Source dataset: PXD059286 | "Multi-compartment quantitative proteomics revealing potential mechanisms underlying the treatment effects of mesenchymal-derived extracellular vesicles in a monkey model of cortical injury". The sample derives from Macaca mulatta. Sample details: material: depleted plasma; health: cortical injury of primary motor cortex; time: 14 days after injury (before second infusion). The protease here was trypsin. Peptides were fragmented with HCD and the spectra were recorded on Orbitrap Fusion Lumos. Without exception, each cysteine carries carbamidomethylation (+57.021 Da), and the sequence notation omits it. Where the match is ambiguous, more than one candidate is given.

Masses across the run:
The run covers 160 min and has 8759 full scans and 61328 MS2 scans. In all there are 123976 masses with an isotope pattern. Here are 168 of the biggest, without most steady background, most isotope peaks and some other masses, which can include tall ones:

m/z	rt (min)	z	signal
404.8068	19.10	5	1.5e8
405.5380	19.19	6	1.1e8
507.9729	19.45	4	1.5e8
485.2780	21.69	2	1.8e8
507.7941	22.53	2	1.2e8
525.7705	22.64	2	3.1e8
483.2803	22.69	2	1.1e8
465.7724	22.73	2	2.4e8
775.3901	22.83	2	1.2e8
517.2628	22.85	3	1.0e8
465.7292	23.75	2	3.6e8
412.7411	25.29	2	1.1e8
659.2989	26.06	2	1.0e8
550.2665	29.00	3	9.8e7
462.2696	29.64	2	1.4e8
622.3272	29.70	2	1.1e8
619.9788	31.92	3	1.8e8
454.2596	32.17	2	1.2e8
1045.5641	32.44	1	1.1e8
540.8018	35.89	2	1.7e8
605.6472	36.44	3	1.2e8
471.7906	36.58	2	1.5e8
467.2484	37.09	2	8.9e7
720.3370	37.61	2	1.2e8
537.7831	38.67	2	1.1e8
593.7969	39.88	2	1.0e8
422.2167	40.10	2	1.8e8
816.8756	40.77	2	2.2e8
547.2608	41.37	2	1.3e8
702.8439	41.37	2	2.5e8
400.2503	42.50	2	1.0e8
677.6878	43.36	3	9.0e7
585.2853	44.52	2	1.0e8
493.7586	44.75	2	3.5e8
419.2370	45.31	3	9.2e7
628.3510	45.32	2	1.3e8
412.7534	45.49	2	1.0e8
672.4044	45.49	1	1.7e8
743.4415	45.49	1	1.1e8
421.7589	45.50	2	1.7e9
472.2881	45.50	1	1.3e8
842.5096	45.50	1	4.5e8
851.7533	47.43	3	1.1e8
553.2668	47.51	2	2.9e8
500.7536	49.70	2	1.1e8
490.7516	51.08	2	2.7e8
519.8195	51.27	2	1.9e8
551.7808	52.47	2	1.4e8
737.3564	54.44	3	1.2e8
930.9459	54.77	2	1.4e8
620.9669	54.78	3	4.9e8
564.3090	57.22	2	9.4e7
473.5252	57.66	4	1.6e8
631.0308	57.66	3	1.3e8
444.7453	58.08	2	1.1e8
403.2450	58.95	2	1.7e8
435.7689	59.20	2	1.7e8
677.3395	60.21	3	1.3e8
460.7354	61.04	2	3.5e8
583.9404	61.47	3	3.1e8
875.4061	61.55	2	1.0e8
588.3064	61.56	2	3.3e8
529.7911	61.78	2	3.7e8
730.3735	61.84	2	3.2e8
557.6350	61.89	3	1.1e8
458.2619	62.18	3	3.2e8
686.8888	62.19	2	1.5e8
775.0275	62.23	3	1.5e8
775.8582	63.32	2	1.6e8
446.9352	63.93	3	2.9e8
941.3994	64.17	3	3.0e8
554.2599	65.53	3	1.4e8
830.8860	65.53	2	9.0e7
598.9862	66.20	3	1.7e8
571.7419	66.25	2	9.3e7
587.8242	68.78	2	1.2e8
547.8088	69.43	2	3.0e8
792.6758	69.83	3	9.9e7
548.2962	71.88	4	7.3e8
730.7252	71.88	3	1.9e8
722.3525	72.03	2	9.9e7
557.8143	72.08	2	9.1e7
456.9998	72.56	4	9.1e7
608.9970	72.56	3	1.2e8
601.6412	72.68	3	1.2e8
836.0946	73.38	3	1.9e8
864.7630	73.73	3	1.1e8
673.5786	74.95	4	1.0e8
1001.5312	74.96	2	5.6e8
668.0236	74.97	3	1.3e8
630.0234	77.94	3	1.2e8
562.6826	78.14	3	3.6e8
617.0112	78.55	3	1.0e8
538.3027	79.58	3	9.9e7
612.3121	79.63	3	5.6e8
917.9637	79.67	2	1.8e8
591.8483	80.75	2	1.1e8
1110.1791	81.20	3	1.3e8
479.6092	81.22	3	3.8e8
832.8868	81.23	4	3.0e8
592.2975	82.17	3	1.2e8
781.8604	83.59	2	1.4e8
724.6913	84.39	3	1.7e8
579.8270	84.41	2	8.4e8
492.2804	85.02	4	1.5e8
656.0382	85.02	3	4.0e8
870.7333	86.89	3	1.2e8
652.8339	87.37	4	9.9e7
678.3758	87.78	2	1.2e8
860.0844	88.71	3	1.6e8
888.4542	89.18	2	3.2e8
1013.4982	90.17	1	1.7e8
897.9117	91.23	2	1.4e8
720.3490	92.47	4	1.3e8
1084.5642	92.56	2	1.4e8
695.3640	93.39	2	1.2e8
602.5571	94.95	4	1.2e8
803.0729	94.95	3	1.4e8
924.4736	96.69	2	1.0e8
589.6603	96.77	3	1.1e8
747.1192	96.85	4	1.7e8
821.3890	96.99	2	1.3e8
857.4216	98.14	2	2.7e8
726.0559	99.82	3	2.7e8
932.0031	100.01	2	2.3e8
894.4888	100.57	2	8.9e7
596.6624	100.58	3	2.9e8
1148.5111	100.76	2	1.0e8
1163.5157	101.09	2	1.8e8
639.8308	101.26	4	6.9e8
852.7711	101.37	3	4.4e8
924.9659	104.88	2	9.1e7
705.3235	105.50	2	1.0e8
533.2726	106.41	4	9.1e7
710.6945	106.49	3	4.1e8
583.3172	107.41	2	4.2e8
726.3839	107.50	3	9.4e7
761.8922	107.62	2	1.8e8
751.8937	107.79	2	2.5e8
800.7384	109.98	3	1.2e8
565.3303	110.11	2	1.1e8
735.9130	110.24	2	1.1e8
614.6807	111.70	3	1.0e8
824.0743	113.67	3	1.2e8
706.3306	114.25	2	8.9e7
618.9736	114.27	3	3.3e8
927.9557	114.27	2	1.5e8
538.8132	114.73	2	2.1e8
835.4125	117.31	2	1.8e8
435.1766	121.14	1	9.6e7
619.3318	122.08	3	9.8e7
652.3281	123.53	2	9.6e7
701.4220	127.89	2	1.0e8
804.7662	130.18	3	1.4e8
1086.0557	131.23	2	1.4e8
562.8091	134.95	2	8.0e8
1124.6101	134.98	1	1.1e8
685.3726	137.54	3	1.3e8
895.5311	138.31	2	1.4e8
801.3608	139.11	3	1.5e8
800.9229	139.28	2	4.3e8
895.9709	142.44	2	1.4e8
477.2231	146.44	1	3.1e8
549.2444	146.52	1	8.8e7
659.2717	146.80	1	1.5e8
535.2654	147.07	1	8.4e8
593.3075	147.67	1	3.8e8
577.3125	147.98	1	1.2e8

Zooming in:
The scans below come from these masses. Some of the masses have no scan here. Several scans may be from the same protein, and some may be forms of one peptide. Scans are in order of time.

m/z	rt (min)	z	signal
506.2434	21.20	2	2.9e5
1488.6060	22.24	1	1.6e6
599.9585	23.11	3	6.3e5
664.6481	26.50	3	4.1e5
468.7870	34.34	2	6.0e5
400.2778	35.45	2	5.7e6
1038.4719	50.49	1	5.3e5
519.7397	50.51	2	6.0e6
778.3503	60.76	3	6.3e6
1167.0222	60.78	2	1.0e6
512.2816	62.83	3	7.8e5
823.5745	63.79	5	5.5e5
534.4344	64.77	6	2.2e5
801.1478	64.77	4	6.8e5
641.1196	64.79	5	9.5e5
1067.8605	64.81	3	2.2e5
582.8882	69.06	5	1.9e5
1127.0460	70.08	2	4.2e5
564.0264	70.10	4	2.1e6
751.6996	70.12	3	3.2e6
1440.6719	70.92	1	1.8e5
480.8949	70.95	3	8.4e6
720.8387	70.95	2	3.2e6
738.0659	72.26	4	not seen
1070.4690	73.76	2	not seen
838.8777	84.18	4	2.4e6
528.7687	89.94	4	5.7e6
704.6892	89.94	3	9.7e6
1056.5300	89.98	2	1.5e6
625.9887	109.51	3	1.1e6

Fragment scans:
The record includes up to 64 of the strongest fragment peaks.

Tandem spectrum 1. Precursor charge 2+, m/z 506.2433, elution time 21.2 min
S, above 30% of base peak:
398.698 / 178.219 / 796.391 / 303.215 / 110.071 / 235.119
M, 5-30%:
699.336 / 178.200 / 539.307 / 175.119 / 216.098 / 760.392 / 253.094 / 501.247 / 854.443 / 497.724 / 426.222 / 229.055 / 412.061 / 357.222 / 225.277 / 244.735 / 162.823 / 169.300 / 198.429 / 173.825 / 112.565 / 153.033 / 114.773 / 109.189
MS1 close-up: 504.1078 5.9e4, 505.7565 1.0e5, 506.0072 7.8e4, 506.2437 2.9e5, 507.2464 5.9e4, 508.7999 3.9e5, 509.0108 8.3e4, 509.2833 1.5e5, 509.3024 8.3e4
What each peak is: 110.071: immonium H; 175.119: y1; 216.098: b2; 398.698: y7²⁺; 426.222: y4; 497.724: precursor-NH3²⁺; 539.307: y5; 699.336: y6; 796.391: y7
Assignment: TNPCLHGGR (99%)
From: Coagulation factor XII (F12, F7FY72)

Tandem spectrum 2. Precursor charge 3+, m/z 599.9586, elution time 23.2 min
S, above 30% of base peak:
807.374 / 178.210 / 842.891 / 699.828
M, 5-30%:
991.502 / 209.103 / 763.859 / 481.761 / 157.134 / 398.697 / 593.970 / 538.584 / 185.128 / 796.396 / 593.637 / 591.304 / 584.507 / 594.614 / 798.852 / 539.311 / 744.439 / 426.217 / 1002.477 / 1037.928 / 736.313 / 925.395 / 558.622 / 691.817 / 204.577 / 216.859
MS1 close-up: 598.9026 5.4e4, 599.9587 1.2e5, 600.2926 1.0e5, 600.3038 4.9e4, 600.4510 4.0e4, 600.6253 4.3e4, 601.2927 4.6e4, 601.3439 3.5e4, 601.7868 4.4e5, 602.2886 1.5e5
Against scan 1, the neutral mass is about 786.38 Da heavier. Shared peaks include that scan's y4, y5, y7 and y7²⁺. Moved by the same mass: scan 1's b2 to 1002.477 (b9 here).
What each peak is: 157.134: a2; 185.128: b2; 398.697: y7²⁺; 426.217: y4; 538.584: y14³⁺; 539.311: y5; 699.828: y12²⁺; 763.859: y13²⁺; 796.396: y7; 798.852: y14-NH3²⁺; 807.374: y14²⁺; 842.891: y15²⁺; 1002.477: b9
Assignment: LASQACRTNPCLHGGR (90%)
From: Coagulation factor XII (F12, F7FY72)

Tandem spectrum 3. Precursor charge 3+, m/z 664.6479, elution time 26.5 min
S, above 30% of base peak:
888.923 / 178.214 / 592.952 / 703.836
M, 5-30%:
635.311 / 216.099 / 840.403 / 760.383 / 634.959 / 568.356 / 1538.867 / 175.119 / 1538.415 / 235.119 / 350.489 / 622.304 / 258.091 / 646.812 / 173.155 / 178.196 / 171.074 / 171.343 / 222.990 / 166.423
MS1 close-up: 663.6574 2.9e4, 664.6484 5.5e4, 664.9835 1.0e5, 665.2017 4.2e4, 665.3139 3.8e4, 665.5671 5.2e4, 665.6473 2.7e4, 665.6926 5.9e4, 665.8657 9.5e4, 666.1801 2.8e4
Compared with scan 1, the neutral mass is about 980.45 Da heavier. Shared peaks include scan 1's b2 and y1. Moved by the same mass, divided by the ion's charge: that scan's y7²⁺ to 888.923 (y15²⁺ here).
What each peak is: 175.119: y1; 216.099: b2; 258.091: internal PC; 592.952: y15³⁺; 635.311: y11²⁺; 703.836: y12²⁺; 760.383: y13²⁺; 840.403: y14²⁺; 888.923: y15²⁺
Assignment: TNPCLHGGRCLEVEGHR (90%)
From: Coagulation factor XII (F12, F7FY72)

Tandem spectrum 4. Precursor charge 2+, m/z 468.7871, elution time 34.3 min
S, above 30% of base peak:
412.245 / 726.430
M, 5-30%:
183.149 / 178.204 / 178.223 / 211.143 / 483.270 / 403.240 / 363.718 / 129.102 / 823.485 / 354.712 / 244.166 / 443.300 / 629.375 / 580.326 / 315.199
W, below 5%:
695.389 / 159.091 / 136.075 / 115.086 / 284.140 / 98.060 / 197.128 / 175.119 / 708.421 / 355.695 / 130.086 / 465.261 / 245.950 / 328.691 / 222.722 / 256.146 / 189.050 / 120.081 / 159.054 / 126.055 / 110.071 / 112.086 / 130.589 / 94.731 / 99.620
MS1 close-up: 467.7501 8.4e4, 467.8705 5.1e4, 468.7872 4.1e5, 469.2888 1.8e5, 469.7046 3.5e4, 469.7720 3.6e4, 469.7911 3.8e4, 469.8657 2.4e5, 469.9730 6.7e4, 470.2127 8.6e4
What each peak is: 129.102: y1-H2O; 130.086: y1-NH3; 159.091: immonium W; 183.149: a2; 211.143: b2; 244.166: y2; 256.146: internal PW-CO; 284.140: internal PW; 315.199: y3; 363.718: y6²⁺; 412.245: y7²⁺; 443.300: y4; 483.270: internal PWKA; 580.326: internal PPWKA; 629.375: y5; 726.430: y6; 823.485: y7
Assignment: IPPWKAPK (99%)
From: Coagulation factor XII (F12, F7FY72)

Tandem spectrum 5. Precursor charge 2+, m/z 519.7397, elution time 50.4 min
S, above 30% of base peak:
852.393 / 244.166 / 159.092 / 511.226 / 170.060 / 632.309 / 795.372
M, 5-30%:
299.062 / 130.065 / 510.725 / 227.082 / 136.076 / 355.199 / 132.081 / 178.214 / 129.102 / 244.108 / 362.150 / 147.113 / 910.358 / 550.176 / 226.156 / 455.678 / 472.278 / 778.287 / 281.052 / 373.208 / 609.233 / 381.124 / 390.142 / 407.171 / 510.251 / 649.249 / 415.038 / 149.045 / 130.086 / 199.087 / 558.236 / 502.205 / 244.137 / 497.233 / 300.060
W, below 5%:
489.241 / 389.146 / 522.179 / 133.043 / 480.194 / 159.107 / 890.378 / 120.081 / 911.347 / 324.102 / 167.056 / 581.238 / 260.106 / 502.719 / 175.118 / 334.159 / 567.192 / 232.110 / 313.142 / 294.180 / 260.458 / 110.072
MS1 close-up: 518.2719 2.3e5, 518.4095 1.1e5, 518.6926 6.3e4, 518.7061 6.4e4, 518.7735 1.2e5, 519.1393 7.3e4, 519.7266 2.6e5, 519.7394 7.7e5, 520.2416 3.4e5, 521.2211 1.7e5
What each peak is: 129.102: y1-H2O; 130.086: y1-NH3; 133.043: immonium C(cam); 136.076: immonium Y; 147.113: y1; 159.092: immonium W; 226.156: y2-H2O; 232.110: internal CV-CO; 244.108: b2; 244.166: y2; 260.106: internal CV; 324.102: internal YC; 355.199: y3-H2O; 373.208: y3; 381.124: internal GYC; 389.146: internal CVE; 407.171: b3; 472.278: y4; 480.194: internal GYCV; 511.226: precursor-NH3²⁺; 632.309: y5; 795.372: y6; 852.393: y7
Assignment: WGYCVEPK (99%)
From: Coagulation factor XII (F12, F7FY72)

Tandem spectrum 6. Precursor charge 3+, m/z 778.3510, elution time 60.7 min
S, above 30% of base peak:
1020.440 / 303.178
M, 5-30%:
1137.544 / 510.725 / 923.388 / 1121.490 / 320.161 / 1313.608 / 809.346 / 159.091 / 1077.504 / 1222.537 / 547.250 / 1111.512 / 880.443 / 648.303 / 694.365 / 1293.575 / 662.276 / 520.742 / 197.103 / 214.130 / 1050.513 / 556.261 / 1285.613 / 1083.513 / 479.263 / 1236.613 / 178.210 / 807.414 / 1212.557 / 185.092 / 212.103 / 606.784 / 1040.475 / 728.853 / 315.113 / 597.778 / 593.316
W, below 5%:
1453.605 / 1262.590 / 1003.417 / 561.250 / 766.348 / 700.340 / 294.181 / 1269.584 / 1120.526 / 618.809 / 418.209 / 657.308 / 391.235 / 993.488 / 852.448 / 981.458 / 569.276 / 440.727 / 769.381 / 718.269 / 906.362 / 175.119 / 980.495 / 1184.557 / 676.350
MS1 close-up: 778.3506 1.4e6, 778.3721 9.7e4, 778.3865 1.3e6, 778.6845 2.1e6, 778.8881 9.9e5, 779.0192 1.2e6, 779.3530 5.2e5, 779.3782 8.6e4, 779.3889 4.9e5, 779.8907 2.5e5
What each peak is: 159.091: immonium W; 175.119: y1; 197.103: b2-NH3; 212.103: internal PN; 214.130: b2; 303.178: y2; 418.209: y3; 440.727: b8²⁺; 510.725: y8²⁺; 520.742: b9²⁺; 547.250: y4; 556.261: b10²⁺; 561.250: y9²⁺; 593.316: b6; 597.778: b11-H2O²⁺; 606.784: b11²⁺; 648.303: b12-H2O²⁺; 657.308: b12²⁺; 662.276: y5; 676.350: b7-H2O; 694.365: b7; 718.269: internal PNFDED; 809.346: y6; 852.448: a8; 880.443: b8; 906.362: y7-NH3; 923.388: y7; 1003.417: y8-NH3; 1020.440: y8; 1040.475: b9; 1083.513: a10; 1111.512: b10; 1121.490: y9; 1212.557: b11; 1222.537: y10; 1285.613: a12; 1293.575: y11; 1313.608: b12; 1453.605: y12
Assignment: GRPGPQTWCATTPNFDEDQR (99%)
From: Coagulation factor XII (F12, F7FY72)

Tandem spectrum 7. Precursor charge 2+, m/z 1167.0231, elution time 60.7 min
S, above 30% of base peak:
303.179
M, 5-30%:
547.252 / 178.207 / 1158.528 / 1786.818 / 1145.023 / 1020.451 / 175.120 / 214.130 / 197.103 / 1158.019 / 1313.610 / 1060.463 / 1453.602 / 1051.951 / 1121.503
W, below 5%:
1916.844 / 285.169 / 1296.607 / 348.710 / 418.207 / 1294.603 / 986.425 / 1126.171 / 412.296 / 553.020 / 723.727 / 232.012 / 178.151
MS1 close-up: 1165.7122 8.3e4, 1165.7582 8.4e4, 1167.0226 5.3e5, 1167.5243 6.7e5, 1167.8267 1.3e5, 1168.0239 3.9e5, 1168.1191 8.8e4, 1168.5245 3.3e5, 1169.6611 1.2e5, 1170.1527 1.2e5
The same neutral mass as scan 6, at another charge and at about the same time. Shared peaks include scan 6's b12, y1, y2, y3, y4, y8, y9 and y12.
What each peak is: 175.120: y1; 197.103: b2-NH3; 214.130: b2; 285.169: y2-H2O; 303.179: y2; 418.207: y3; 547.252: y4; 1020.451: y8; 1051.951: y18-NH3²⁺; 1060.463: y18²⁺; 1121.503: y9; 1158.019: precursor-H2O²⁺; 1158.528: precursor-NH3²⁺; 1313.610: b12; 1453.602: y12; 1786.818: b16
Assignment: GRPGPQTWCATTPNFDEDQR (90%)
From: Coagulation factor XII (F12, F7FY72)

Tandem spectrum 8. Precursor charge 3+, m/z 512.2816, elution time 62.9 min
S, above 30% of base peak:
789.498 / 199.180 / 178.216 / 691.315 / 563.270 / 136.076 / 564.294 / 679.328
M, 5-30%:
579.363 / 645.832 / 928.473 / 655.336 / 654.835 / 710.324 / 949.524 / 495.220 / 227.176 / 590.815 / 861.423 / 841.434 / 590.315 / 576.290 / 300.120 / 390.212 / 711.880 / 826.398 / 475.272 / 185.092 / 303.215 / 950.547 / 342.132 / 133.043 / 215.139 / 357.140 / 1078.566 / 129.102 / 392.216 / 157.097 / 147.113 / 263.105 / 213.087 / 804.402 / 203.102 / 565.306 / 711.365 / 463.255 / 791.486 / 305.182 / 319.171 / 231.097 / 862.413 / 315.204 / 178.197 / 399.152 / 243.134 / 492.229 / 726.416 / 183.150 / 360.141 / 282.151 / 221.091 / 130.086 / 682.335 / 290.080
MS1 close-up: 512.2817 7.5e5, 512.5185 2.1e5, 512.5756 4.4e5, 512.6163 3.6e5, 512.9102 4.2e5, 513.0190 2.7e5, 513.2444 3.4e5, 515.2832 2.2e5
What each peak is: 129.102: y1-H2O; 130.086: y1-NH3; 133.043: immonium C(cam); 136.076: immonium Y; 147.113: y1; 199.180: a2; 227.176: b2; 303.215: y2; 342.132: internal ETE-H2O; 360.141: internal ETE; 475.272: y7²⁺; 579.363: y4; 590.315: y9²⁺; 590.815: y9²⁺ isotope; 645.832: y10-H2O²⁺; 654.835: y10²⁺; 655.336: y10²⁺ isotope; 789.498: y6; 949.524: y7; 1078.566: y8
Assignment: LLETECPLYIRK (99%)
From: Protein S100 (S100A8, F6QJD8)
Probably mixed in: YGIDWASGR (2+, m/z 512.75): 221.091: b2; 319.171: y3; 390.212: y4; 576.290: y5; 691.315: y6; 804.402: y7; 861.423: y8

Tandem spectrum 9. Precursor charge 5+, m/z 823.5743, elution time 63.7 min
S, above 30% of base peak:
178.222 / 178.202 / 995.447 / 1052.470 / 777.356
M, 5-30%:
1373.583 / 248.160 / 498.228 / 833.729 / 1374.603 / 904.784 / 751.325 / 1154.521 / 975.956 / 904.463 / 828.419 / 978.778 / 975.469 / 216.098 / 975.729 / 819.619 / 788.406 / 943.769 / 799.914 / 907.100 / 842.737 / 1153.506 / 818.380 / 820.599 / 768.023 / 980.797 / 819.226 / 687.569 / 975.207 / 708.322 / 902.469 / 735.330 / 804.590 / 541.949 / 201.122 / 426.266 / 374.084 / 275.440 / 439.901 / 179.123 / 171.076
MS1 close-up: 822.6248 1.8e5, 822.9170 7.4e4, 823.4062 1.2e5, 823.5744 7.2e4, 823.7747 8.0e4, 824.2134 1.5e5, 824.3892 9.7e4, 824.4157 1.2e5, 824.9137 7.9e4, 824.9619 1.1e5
What each peak is: 216.098: b2; 248.160: y2; 498.228: y8²⁺; 751.325: y6; 975.469: b9-H2O; 995.447: y8; 1052.470: y9; 1153.506: b10
Assignment: TNPCLHGGRCLEVEGHRLCHCPVGYTGPFCDLDTK with an M+1 precursor (60%)
From: Coagulation factor XII (F12, F7FY72), if the peptide is right

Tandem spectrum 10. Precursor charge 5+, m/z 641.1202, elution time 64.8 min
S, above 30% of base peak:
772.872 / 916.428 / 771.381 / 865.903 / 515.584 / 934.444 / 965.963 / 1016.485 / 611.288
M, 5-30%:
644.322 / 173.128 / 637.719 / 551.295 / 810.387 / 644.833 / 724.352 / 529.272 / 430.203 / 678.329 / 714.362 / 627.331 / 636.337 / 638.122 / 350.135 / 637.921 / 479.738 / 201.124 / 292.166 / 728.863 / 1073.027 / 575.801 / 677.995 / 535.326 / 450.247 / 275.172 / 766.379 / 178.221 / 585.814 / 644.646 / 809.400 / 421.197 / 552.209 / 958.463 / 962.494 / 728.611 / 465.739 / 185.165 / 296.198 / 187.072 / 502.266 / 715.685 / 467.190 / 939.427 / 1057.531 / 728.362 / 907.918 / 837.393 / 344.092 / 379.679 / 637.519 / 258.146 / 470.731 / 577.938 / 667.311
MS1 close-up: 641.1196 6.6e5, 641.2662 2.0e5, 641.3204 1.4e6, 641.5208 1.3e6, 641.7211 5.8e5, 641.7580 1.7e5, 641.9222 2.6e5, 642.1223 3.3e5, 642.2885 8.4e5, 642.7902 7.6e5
What each peak is: 173.128: internal TV-CO; 187.072: internal GE; 201.124: internal TV; 258.146: internal VTG; 292.166: b2; 379.679: b6²⁺; 421.197: b7-H2O²⁺; 430.203: b7²⁺; 467.190: internal AEEH; 470.731: b8-H2O²⁺; 479.738: b8²⁺; 502.266: y7²⁺; 515.584: y11³⁺; 529.272: b9²⁺; 575.801: y8²⁺; 585.814: b10²⁺; 611.288: y14³⁺; 627.331: b11-H2O²⁺; 636.337: b11²⁺; 637.519: precursor-H2O⁵⁺; 637.719: precursor-NH3⁵⁺; 637.921: precursor-NH3⁵⁺ isotope; 638.122: precursor-NH3⁵⁺ 2nd isotope; 677.995: y16³⁺; 678.329: y16³⁺ isotope; 715.685: y17³⁺; 724.352: y10²⁺; 772.872: y11²⁺; 837.393: y12²⁺; 865.903: y13²⁺; 907.918: y14-NH3²⁺; 916.428: y14²⁺; 958.463: b8; 965.963: y15²⁺; 1016.485: y16²⁺; 1057.531: b9; 1073.027: y17²⁺
Assignment: YKAEEHTVVLTVTGEPCHFPFQYHRR (99%)
From: Coagulation factor XII (F12, F7FY72)

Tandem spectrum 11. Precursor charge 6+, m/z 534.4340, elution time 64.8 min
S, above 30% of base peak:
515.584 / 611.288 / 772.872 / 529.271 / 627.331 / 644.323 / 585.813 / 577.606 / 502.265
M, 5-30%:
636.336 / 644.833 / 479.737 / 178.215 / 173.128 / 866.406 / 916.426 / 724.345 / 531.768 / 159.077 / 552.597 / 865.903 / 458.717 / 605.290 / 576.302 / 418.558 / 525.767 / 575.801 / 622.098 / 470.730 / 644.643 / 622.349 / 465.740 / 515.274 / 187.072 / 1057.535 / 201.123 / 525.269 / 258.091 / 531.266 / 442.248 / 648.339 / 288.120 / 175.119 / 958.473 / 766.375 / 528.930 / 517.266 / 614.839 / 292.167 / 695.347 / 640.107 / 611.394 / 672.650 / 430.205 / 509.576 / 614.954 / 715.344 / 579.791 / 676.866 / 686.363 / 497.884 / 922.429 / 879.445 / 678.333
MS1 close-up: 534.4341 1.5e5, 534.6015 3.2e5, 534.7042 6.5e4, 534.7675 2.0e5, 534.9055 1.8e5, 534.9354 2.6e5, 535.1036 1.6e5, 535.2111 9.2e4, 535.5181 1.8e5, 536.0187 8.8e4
The same neutral mass as scan 10, in a different charge state and at about the same time. Recurring here: that scan's y7²⁺, y8²⁺, y10²⁺, y11²⁺, y11³⁺, y13²⁺, y14²⁺ and y14³⁺.
What each peak is: 159.077: internal TG; 173.128: internal TV-CO; 175.119: y1; 187.072: internal GE; 201.123: internal TV; 258.091: internal PC; 288.120: internal TGE; 292.167: b2; 430.205: b7²⁺; 470.730: b8-H2O²⁺; 479.737: b8²⁺; 502.265: y7²⁺; 515.584: y11³⁺; 529.271: b9²⁺; 575.801: y8²⁺; 576.302: y8²⁺ isotope; 577.606: y13³⁺; 585.813: b10²⁺; 611.288: y14³⁺; 627.331: b11-H2O²⁺; 636.336: b11²⁺; 676.866: b12-H2O²⁺; 724.345: y10²⁺; 772.872: y11²⁺; 865.903: y13²⁺; 866.406: y13²⁺ isotope; 916.426: y14²⁺; 958.473: b8; 1057.535: b9
Assignment: YKAEEHTVVLTVTGEPCHFPFQYHRR (99%)
From: Coagulation factor XII (F12, F7FY72)

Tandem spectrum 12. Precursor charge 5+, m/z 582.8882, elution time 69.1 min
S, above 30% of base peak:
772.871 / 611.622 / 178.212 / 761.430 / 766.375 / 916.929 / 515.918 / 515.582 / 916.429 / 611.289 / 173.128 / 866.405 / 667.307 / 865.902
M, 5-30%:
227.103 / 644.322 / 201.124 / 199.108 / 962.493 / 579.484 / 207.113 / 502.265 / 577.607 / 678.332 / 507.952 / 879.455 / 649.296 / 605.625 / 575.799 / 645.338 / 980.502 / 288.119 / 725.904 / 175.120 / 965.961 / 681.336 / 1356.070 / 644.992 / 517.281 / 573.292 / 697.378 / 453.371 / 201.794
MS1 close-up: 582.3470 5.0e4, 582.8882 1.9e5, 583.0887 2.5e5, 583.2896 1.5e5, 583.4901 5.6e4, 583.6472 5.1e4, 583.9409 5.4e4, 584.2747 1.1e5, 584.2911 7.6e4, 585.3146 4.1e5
Compared with scan 11, this peptide measures about 291.16 Da lighter. The peaks in common include scan 11's y7²⁺, y8²⁺, y11²⁺, y11³⁺, y13²⁺, y13³⁺, y14²⁺ and y14³⁺. Shifted by that mass: scan 11's b8 to 667.307 (b6 here), b9 to 766.375 (b7 here).
What each peak is: 173.128: internal TV-CO; 175.120: y1; 199.108: internal EP-CO; 201.124: internal TV; 227.103: internal EP; 288.119: internal TGE; 502.265: y7²⁺; 515.582: y11³⁺; 515.918: y11³⁺ isotope; 575.799: y8²⁺; 577.607: y13³⁺; 579.484: precursor-NH3⁵⁺; 611.289: y14³⁺; 611.622: y14³⁺ isotope; 644.322: y9²⁺; 649.296: b6-H2O; 667.307: b6; 766.375: b7; 772.871: y11²⁺; 865.902: y13²⁺; 866.405: y13²⁺ isotope; 879.455: b8; 916.429: y14²⁺; 916.929: y14²⁺ isotope; 962.493: b9-H2O; 965.961: y15²⁺; 980.502: b9
Assignment: AEEHTVVLTVTGEPCHFPFQYHRR (90%)
From: Coagulation factor XII (F12, F7FY72)

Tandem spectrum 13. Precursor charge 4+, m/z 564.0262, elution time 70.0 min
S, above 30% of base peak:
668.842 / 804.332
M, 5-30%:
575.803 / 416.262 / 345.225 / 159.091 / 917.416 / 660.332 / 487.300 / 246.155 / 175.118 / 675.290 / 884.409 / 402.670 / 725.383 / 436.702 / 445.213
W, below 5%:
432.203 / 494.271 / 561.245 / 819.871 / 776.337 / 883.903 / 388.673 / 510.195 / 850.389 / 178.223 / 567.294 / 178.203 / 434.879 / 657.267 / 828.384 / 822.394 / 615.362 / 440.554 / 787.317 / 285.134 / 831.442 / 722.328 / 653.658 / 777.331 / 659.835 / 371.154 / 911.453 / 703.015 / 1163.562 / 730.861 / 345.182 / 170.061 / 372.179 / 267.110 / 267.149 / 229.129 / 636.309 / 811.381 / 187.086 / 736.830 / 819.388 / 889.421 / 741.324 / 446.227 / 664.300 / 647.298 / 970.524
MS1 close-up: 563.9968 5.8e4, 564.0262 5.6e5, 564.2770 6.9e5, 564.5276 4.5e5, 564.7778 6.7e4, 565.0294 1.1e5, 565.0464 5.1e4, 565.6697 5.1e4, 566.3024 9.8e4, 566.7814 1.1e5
What each peak is: 159.091: immonium W; 175.118: y1; 229.129: y2-NH3; 246.155: y2; 267.110: internal HE; 267.149: a2; 285.134: internal FH; 345.225: y3; 402.670: b6²⁺; 416.262: y4; 432.203: b3; 446.227: y11³⁺; 487.300: y5; 494.271: y9²⁺; 510.195: internal HENE; 561.245: b4; 567.294: y10-NH3²⁺; 575.803: y10²⁺; 615.362: y6; 647.298: a5; 653.658: y16³⁺; 659.835: y11-H2O²⁺; 660.332: y11-NH3²⁺; 668.842: y11²⁺; 675.290: b5; 725.383: y12²⁺; 776.337: a6; 804.332: b6; 819.871: b12²⁺; 883.903: b13²⁺; 884.409: b13²⁺ isotope; 889.421: a7; 911.453: y15²⁺; 917.416: b7
Assignment: FFHENEIWYRSEQAAVAR (99%)
From: Coagulation factor XII (F12, F7FY72)

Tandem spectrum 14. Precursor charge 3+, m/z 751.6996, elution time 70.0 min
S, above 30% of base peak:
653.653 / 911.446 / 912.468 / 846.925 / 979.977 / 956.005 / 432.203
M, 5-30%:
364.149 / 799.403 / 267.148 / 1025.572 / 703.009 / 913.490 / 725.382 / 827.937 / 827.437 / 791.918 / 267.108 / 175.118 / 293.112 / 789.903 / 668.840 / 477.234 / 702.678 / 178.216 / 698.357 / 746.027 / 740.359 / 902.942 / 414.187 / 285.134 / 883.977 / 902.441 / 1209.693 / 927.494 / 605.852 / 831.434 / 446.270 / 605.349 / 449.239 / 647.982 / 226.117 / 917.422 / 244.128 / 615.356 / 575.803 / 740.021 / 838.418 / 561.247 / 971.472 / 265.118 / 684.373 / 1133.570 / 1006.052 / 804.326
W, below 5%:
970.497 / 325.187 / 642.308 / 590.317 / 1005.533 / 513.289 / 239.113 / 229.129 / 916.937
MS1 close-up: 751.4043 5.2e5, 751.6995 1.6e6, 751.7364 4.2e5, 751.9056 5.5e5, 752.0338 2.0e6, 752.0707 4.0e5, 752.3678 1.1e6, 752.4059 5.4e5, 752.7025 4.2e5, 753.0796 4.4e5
Same neutral mass as scan 13, in a different charge state and at about the same time. The peaks in common include scan 13's b7, y1, y6, y10²⁺, y11²⁺, y12²⁺, y15²⁺ and y16³⁺.
What each peak is: 175.118: y1; 229.129: y2-NH3; 239.113: internal HE-CO; 267.108: internal HE; 267.148: a2; 285.134: internal FH; 432.203: b3; 561.247: b4; 575.803: y10²⁺; 615.356: y6; 653.653: y16³⁺; 668.840: y11²⁺; 702.678: y17³⁺; 703.009: y17³⁺ isotope; 725.382: y12²⁺; 746.027: precursor-NH3³⁺; 789.903: y13²⁺; 804.326: b6; 831.434: y8; 838.418: y14-NH3²⁺; 846.925: y14²⁺; 902.441: y15-H2O²⁺; 902.942: y15-NH3²⁺; 911.446: y15²⁺; 917.422: b7; 970.497: y9-NH3; 971.472: y16-NH3²⁺; 979.977: y16²⁺; 1133.570: y10-NH3
Assignment: FFHENEIWYRSEQAAVAR (99%)
From: Coagulation factor XII (F12, F7FY72)
Probably mixed in: YEALILTHDASIR (2+, m/z 751.40): 293.112: b2; 364.149: b3; 446.270: y4; 477.234: b4; 590.317: b5; 698.357: y6; 799.403: y7; 1025.572: y9; 1209.693: y11

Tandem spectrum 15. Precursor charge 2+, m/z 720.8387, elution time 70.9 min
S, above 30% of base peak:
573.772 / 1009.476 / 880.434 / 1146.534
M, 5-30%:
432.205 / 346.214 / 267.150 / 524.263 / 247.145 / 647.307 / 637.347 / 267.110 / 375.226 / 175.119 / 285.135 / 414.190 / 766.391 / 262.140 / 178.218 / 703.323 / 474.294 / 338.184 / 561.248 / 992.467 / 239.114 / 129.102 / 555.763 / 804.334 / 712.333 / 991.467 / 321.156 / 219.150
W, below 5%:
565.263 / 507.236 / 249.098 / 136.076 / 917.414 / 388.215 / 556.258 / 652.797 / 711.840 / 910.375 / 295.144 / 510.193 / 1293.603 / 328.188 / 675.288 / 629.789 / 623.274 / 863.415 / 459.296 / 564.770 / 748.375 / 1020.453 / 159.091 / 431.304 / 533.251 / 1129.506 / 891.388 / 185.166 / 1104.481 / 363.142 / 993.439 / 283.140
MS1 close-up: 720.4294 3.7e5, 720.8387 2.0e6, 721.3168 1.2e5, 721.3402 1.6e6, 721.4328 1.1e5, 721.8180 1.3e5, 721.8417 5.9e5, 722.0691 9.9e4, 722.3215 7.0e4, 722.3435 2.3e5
Against scan 13, the neutral mass is about 812.41 Da lighter. Shared peaks include that scan's b3, b4, b5, b6, b7 and y1.
What each peak is: 136.076: immonium Y; 159.091: immonium W; 175.119: y1; 239.114: internal HE-CO; 249.098: internal HE-H2O; 267.110: internal HE; 267.150: a2; 285.135: internal FH; 295.144: b2; 321.156: y2-NH3; 338.184: y2; 414.190: b3-H2O; 432.205: b3; 507.236: y3-NH3; 510.193: internal HENE; 524.263: y3; 533.251: a4; 561.248: b4; 564.770: y8-H2O²⁺; 565.263: y8-NH3²⁺; 573.772: y8²⁺; 637.347: y4; 647.307: y9²⁺; 675.288: b5; 711.840: precursor-H2O²⁺; 712.333: precursor-NH3²⁺; 748.375: y5-H2O; 766.391: y5; 804.334: b6; 863.415: y6-NH3; 880.434: y6; 917.414: b7; 991.467: y7-H2O; 992.467: y7-H2O isotope; 1009.476: y7; 1129.506: y8-NH3; 1146.534: y8; 1293.603: y9
Assignment: FFHENEIWYR (99%)
From: Coagulation factor XII (F12, F7FY72)

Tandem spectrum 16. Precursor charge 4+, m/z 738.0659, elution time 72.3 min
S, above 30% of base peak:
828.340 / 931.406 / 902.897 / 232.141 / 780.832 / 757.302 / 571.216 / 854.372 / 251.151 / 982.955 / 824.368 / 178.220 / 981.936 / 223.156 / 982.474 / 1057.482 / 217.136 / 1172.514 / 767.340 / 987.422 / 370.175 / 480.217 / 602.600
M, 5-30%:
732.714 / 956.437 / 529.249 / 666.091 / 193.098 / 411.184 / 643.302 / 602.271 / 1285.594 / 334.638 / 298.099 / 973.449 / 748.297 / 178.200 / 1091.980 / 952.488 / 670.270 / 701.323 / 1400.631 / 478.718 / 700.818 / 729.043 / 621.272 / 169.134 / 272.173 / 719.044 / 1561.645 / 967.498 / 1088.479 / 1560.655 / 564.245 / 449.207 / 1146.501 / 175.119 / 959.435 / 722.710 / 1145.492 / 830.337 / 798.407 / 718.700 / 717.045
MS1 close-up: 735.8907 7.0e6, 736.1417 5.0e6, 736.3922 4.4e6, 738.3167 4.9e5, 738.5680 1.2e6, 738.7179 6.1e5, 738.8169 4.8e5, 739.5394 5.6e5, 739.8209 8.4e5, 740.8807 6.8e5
What each peak is: 175.119: y1; 232.141: y2; 298.099: internal CH; 334.638: b5²⁺; 411.184: b3; 478.718: y8²⁺; 529.249: y9²⁺; 564.245: b10-H2O²⁺; 571.216: b4; 602.271: y15³⁺; 621.272: y16³⁺; 643.302: y11²⁺; 670.270: y5; 700.818: y12²⁺; 701.323: y12²⁺ isotope; 757.302: y6; 767.340: b6; 780.832: y13²⁺; 824.368: b7; 828.340: y7; 854.372: y14²⁺; 902.897: y15²⁺; 931.406: y16²⁺; 956.437: y8; 959.435: a8; 981.936: y17²⁺; 987.422: b8; 1057.482: y9; 1088.479: b9; 1091.980: y19²⁺; 1145.492: b10; 1146.501: b10 isotope; 1172.514: y10; 1285.594: y11; 1400.631: y12; 1560.655: y13
Assignment: LCHCPVGYTGPFCDLDTKASCYDGR (99%)
From: Coagulation factor XII (F12, F7FY72)

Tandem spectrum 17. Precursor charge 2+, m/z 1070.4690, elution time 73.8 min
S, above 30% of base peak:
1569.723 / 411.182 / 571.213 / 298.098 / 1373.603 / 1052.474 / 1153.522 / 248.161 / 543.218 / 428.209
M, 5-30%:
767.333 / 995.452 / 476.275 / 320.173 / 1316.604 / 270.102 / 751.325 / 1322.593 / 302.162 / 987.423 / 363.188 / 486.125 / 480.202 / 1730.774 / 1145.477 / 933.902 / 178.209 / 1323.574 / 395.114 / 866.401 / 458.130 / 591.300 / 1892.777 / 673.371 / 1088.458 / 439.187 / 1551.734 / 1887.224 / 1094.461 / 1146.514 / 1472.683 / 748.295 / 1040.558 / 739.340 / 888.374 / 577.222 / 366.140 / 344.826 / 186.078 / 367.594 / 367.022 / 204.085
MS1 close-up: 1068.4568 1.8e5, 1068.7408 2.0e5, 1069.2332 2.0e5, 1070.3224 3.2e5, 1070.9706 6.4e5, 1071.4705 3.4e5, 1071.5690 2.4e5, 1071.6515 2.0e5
Against scan 16, the neutral mass is about 809.31 Da lighter. Shared peaks include scan 16's b3, b4, b6, b8, b9 and b10. Shifted by that mass: that scan's y11 to 476.275 (y4 here).
What each peak is: 248.161: y2; 270.102: internal CH-CO; 298.098: internal CH; 363.188: y3; 411.182: b3; 458.130: internal CHC; 476.275: y4; 543.218: a4; 571.213: b4; 591.300: y5; 739.340: a6; 748.295: internal PFCDLD; 751.325: y6; 767.333: b6; 933.902: y16²⁺; 987.423: b8; 995.452: y8; 1052.474: y9; 1088.458: b9; 1145.477: b10; 1153.522: y10; 1316.604: y11; 1373.603: y12; 1472.683: y13; 1551.734: y14-H2O; 1569.723: y14; 1892.777: b16
Assignment: LCHCPVGYTGPFCDLDTK (99%)
From: Coagulation factor XII (F12, F7FY72)

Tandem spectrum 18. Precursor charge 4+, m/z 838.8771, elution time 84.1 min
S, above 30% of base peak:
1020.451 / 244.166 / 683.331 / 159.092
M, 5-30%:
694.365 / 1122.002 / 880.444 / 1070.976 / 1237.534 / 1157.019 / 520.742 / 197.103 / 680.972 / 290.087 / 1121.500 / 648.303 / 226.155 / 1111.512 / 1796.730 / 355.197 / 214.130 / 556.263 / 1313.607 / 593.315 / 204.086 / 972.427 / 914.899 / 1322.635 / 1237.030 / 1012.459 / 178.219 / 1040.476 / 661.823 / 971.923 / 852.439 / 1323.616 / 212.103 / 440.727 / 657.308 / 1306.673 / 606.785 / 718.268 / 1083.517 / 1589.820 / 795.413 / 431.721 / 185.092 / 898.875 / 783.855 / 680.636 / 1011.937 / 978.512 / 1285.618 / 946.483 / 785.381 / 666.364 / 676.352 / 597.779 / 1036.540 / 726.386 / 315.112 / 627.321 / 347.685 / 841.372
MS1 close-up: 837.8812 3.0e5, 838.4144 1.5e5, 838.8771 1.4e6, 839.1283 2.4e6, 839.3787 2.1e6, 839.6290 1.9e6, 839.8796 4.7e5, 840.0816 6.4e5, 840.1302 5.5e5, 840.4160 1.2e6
Against scan 7, the neutral mass is about 1019.45 Da heavier. The peaks in common include scan 7's b2 and b12. Moved by the same mass: that scan's y2 to 1322.635 (y10 here).
What each peak is: 159.092: immonium W; 197.103: b2-NH3; 212.103: internal PN; 214.130: b2; 226.155: y2-H2O; 244.166: y2; 347.685: b7²⁺; 355.197: y3-H2O; 431.721: b8-H2O²⁺; 440.727: b8²⁺; 520.742: b9²⁺; 556.263: b10²⁺; 593.315: b6; 606.785: b11²⁺; 648.303: b12-H2O²⁺; 657.308: b12²⁺; 661.823: y10²⁺; 676.352: b7-H2O; 680.636: y16³⁺; 680.972: y16³⁺ isotope; 694.365: b7; 718.268: internal PNFDED; 783.855: y12²⁺; 841.372: y13²⁺; 880.444: b8; 914.899: y14²⁺; 971.923: y15²⁺; 972.427: y15²⁺ isotope; 1011.937: y16-NH3²⁺; 1020.451: y16²⁺; 1040.476: b9; 1070.976: y17²⁺; 1083.517: a10; 1111.512: b10; 1121.500: y18²⁺; 1122.002: y18²⁺ isotope; 1157.019: y19²⁺; 1237.030: y20²⁺; 1237.534: y20²⁺ isotope; 1285.618: a12; 1313.607: b12; 1322.635: y10
Assignment: GRPGPQTWCATTPNFDEDQRWGYCVEPK (99%)
From: Coagulation factor XII (F12, F7FY72)

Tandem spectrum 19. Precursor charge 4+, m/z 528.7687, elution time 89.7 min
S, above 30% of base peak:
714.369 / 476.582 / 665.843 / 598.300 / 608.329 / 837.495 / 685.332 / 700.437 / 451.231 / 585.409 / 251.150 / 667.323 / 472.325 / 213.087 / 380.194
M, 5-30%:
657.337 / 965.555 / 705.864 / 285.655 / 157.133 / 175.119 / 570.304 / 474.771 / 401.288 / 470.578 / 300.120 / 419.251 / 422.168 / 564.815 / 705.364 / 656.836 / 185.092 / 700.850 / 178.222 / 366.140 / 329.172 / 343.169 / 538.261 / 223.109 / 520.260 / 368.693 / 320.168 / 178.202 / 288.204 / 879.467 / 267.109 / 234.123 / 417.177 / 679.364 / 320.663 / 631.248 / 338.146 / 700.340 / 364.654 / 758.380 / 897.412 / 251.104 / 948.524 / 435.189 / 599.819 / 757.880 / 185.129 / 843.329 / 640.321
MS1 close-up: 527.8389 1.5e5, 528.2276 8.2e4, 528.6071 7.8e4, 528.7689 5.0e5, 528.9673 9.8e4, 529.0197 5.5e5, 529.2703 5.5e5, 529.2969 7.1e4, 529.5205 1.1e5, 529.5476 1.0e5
What each peak is: 157.133: internal LA-CO; 175.119: y1; 185.092: internal SP; 185.129: internal LA; 213.087: internal PD; 223.109: internal SY-CO; 251.104: internal SY; 251.150: b2; 267.109: internal HE; 288.204: y2; 300.120: internal SPD; 338.146: internal HEA; 343.169: b6²⁺; 380.194: b3; 401.288: y3; 419.251: y7²⁺; 435.189: internal EAFS; 451.231: b4; 472.325: y4; 474.771: y8-NH3²⁺; 476.582: y12³⁺; 564.815: y9²⁺; 570.304: a5; 585.409: y5; 598.300: b5; 599.819: y10-NH3²⁺; 608.329: y10²⁺; 656.836: y11-H2O²⁺; 657.337: a6; 665.843: y11²⁺; 667.323: b6-H2O; 685.332: b6; 700.437: y6; 705.364: y12-H2O²⁺; 705.864: y12-H2O²⁺ isotope; 714.369: y12²⁺; 757.880: y13²⁺; 758.380: y13²⁺ isotope; 837.495: y7; 897.412: b8; 948.524: y8-NH3; 965.555: y8
Assignment: LHEAFSPDSYQHDLALLR (99%)
From: Coagulation factor XII (F12, F7FY72)

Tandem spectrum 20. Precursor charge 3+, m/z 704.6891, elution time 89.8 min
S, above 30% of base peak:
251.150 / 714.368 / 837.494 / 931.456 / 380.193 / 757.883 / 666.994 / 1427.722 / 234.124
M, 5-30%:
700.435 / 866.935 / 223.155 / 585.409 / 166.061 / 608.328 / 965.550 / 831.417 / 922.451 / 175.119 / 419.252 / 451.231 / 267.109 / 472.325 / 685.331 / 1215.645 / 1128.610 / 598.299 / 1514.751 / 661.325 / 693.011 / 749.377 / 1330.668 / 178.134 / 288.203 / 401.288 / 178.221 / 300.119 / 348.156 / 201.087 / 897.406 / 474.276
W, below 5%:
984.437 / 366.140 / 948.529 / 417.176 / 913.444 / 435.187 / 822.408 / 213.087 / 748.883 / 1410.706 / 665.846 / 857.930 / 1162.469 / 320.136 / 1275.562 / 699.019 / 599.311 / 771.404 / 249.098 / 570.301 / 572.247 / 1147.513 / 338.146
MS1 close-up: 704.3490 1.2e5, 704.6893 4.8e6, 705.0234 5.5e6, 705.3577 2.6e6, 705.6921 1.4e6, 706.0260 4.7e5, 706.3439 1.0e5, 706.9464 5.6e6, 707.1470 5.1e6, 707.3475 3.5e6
The same neutral mass as scan 19, at another charge and at about the same time. Shared peaks include scan 19's y6, y7, y7²⁺, y8, y10²⁺, y11²⁺, y12²⁺ and y13²⁺.
What each peak is: 175.119: y1; 201.087: internal EA; 213.087: internal PD; 223.155: a2; 249.098: internal HE-H2O; 251.150: b2; 267.109: internal HE; 288.203: y2; 300.119: internal SPD; 320.136: internal HEA-H2O; 338.146: internal HEA; 348.156: internal EAF; 380.193: b3; 401.288: y3; 419.252: y7²⁺; 435.187: internal EAFS; 451.231: b4; 472.325: y4; 474.276: y8-H2O²⁺; 570.301: a5; 585.409: y5; 598.299: b5; 608.328: y10²⁺; 665.846: y11²⁺; 666.994: y17³⁺; 685.331: b6; 699.019: precursor-NH3³⁺; 700.435: y6; 714.368: y12²⁺; 748.883: y13-H2O²⁺; 749.377: y13-NH3²⁺; 757.883: y13²⁺; 822.408: y14-H2O²⁺; 831.417: y14²⁺; 837.494: y7; 857.930: y15-H2O²⁺; 866.935: y15²⁺; 897.406: b8; 922.451: y16-H2O²⁺; 931.456: y16²⁺; 948.529: y8-NH3; 965.550: y8; 984.437: b9; 1128.610: y9; 1147.513: b10; 1215.645: y10; 1275.562: b11; 1330.668: y11; 1410.706: y12-NH3; 1427.722: y12; 1514.751: y13
Assignment: LHEAFSPDSYQHDLALLR (99%)
From: Coagulation factor XII (F12, F7FY72)

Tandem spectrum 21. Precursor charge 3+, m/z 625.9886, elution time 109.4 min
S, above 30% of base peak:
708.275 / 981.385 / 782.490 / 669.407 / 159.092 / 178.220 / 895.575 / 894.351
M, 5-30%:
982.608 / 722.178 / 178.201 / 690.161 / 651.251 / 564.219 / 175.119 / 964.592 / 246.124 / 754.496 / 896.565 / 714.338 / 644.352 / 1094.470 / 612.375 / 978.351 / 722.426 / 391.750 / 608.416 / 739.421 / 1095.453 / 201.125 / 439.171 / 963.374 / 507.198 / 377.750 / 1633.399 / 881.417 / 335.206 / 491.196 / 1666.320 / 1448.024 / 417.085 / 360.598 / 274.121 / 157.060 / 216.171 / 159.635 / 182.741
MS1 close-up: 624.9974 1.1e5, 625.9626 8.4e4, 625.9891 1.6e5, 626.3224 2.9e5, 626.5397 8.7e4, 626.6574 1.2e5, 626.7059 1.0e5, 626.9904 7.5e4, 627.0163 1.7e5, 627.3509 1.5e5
What each peak is: 159.092: immonium W; 175.119: y1; 201.125: internal IS; 246.124: internal SW-CO; 274.121: internal SW; 335.206: b6²⁺; 391.750: b7²⁺; 439.171: y8-NH3²⁺; 491.196: y9²⁺; 507.198: y4; 564.219: y5; 651.251: y6; 669.407: b6; 708.275: y7; 754.496: a7; 782.490: b7; 894.351: y8; 895.575: b8; 963.374: y9-H2O; 964.592: b9-H2O; 981.385: y9; 982.608: b9; 1094.470: y10
Assignment: RLTLQGIISWGSGCGDR (99%)
From: Coagulation factor XII (F12, F7FY72)

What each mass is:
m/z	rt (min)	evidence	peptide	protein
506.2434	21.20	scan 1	TNPCLHGGR	F12
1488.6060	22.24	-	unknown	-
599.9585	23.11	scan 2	LASQACRTNPCLHGGR	F12
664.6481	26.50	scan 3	TNPCLHGGRCLEVEGHR	F12
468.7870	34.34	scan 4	IPPWKAPK	F12
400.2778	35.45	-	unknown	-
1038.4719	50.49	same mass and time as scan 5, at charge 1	WGYCVEPK	F12
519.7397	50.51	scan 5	WGYCVEPK	F12
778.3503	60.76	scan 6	GRPGPQTWCATTPNFDEDQR	F12
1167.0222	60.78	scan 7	GRPGPQTWCATTPNFDEDQR	F12
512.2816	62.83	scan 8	LLETECPLYIRK	S100A8
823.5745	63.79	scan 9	TNPCLHGGRCLEVEGHRLCHCPVGYTGPFCDLDTK with an M+1 precursor (uncertain)	F12, if the peptide is right
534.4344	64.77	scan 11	YKAEEHTVVLTVTGEPCHFPFQYHRR	F12
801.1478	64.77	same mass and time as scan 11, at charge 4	YKAEEHTVVLTVTGEPCHFPFQYHRR	F12
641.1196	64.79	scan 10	YKAEEHTVVLTVTGEPCHFPFQYHRR	F12
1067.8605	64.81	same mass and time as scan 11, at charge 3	YKAEEHTVVLTVTGEPCHFPFQYHRR	F12
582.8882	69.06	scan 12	AEEHTVVLTVTGEPCHFPFQYHRR	F12
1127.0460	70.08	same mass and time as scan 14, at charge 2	FFHENEIWYRSEQAAVAR	F12
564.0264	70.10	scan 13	FFHENEIWYRSEQAAVAR	F12
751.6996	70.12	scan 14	FFHENEIWYRSEQAAVAR	F12
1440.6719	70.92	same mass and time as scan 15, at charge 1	FFHENEIWYR	F12
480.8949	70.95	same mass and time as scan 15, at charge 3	FFHENEIWYR	F12
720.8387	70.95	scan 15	FFHENEIWYR	F12
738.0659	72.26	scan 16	LCHCPVGYTGPFCDLDTKASCYDGR	F12
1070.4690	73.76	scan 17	LCHCPVGYTGPFCDLDTK	F12
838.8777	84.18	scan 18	GRPGPQTWCATTPNFDEDQRWGYCVEPK	F12
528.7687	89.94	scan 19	LHEAFSPDSYQHDLALLR	F12
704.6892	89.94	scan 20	LHEAFSPDSYQHDLALLR	F12
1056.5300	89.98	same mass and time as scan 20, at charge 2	LHEAFSPDSYQHDLALLR	F12
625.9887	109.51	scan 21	RLTLQGIISWGSGCGDR	F12

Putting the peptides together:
- Scans 1, 2, 3, 4, 5, 6, 7, 10, 11, 12, 13, 14, 15, 16, 17, 18, 19, 20 and 21: 15 peptides of Coagulation factor XII (F12, F7FY72). These scans cover residues 20-27, 31-56, 65-92, 143-160, 173-221, 449-466 and 577-593 of its 615 residues. Scan 9 may belong here too.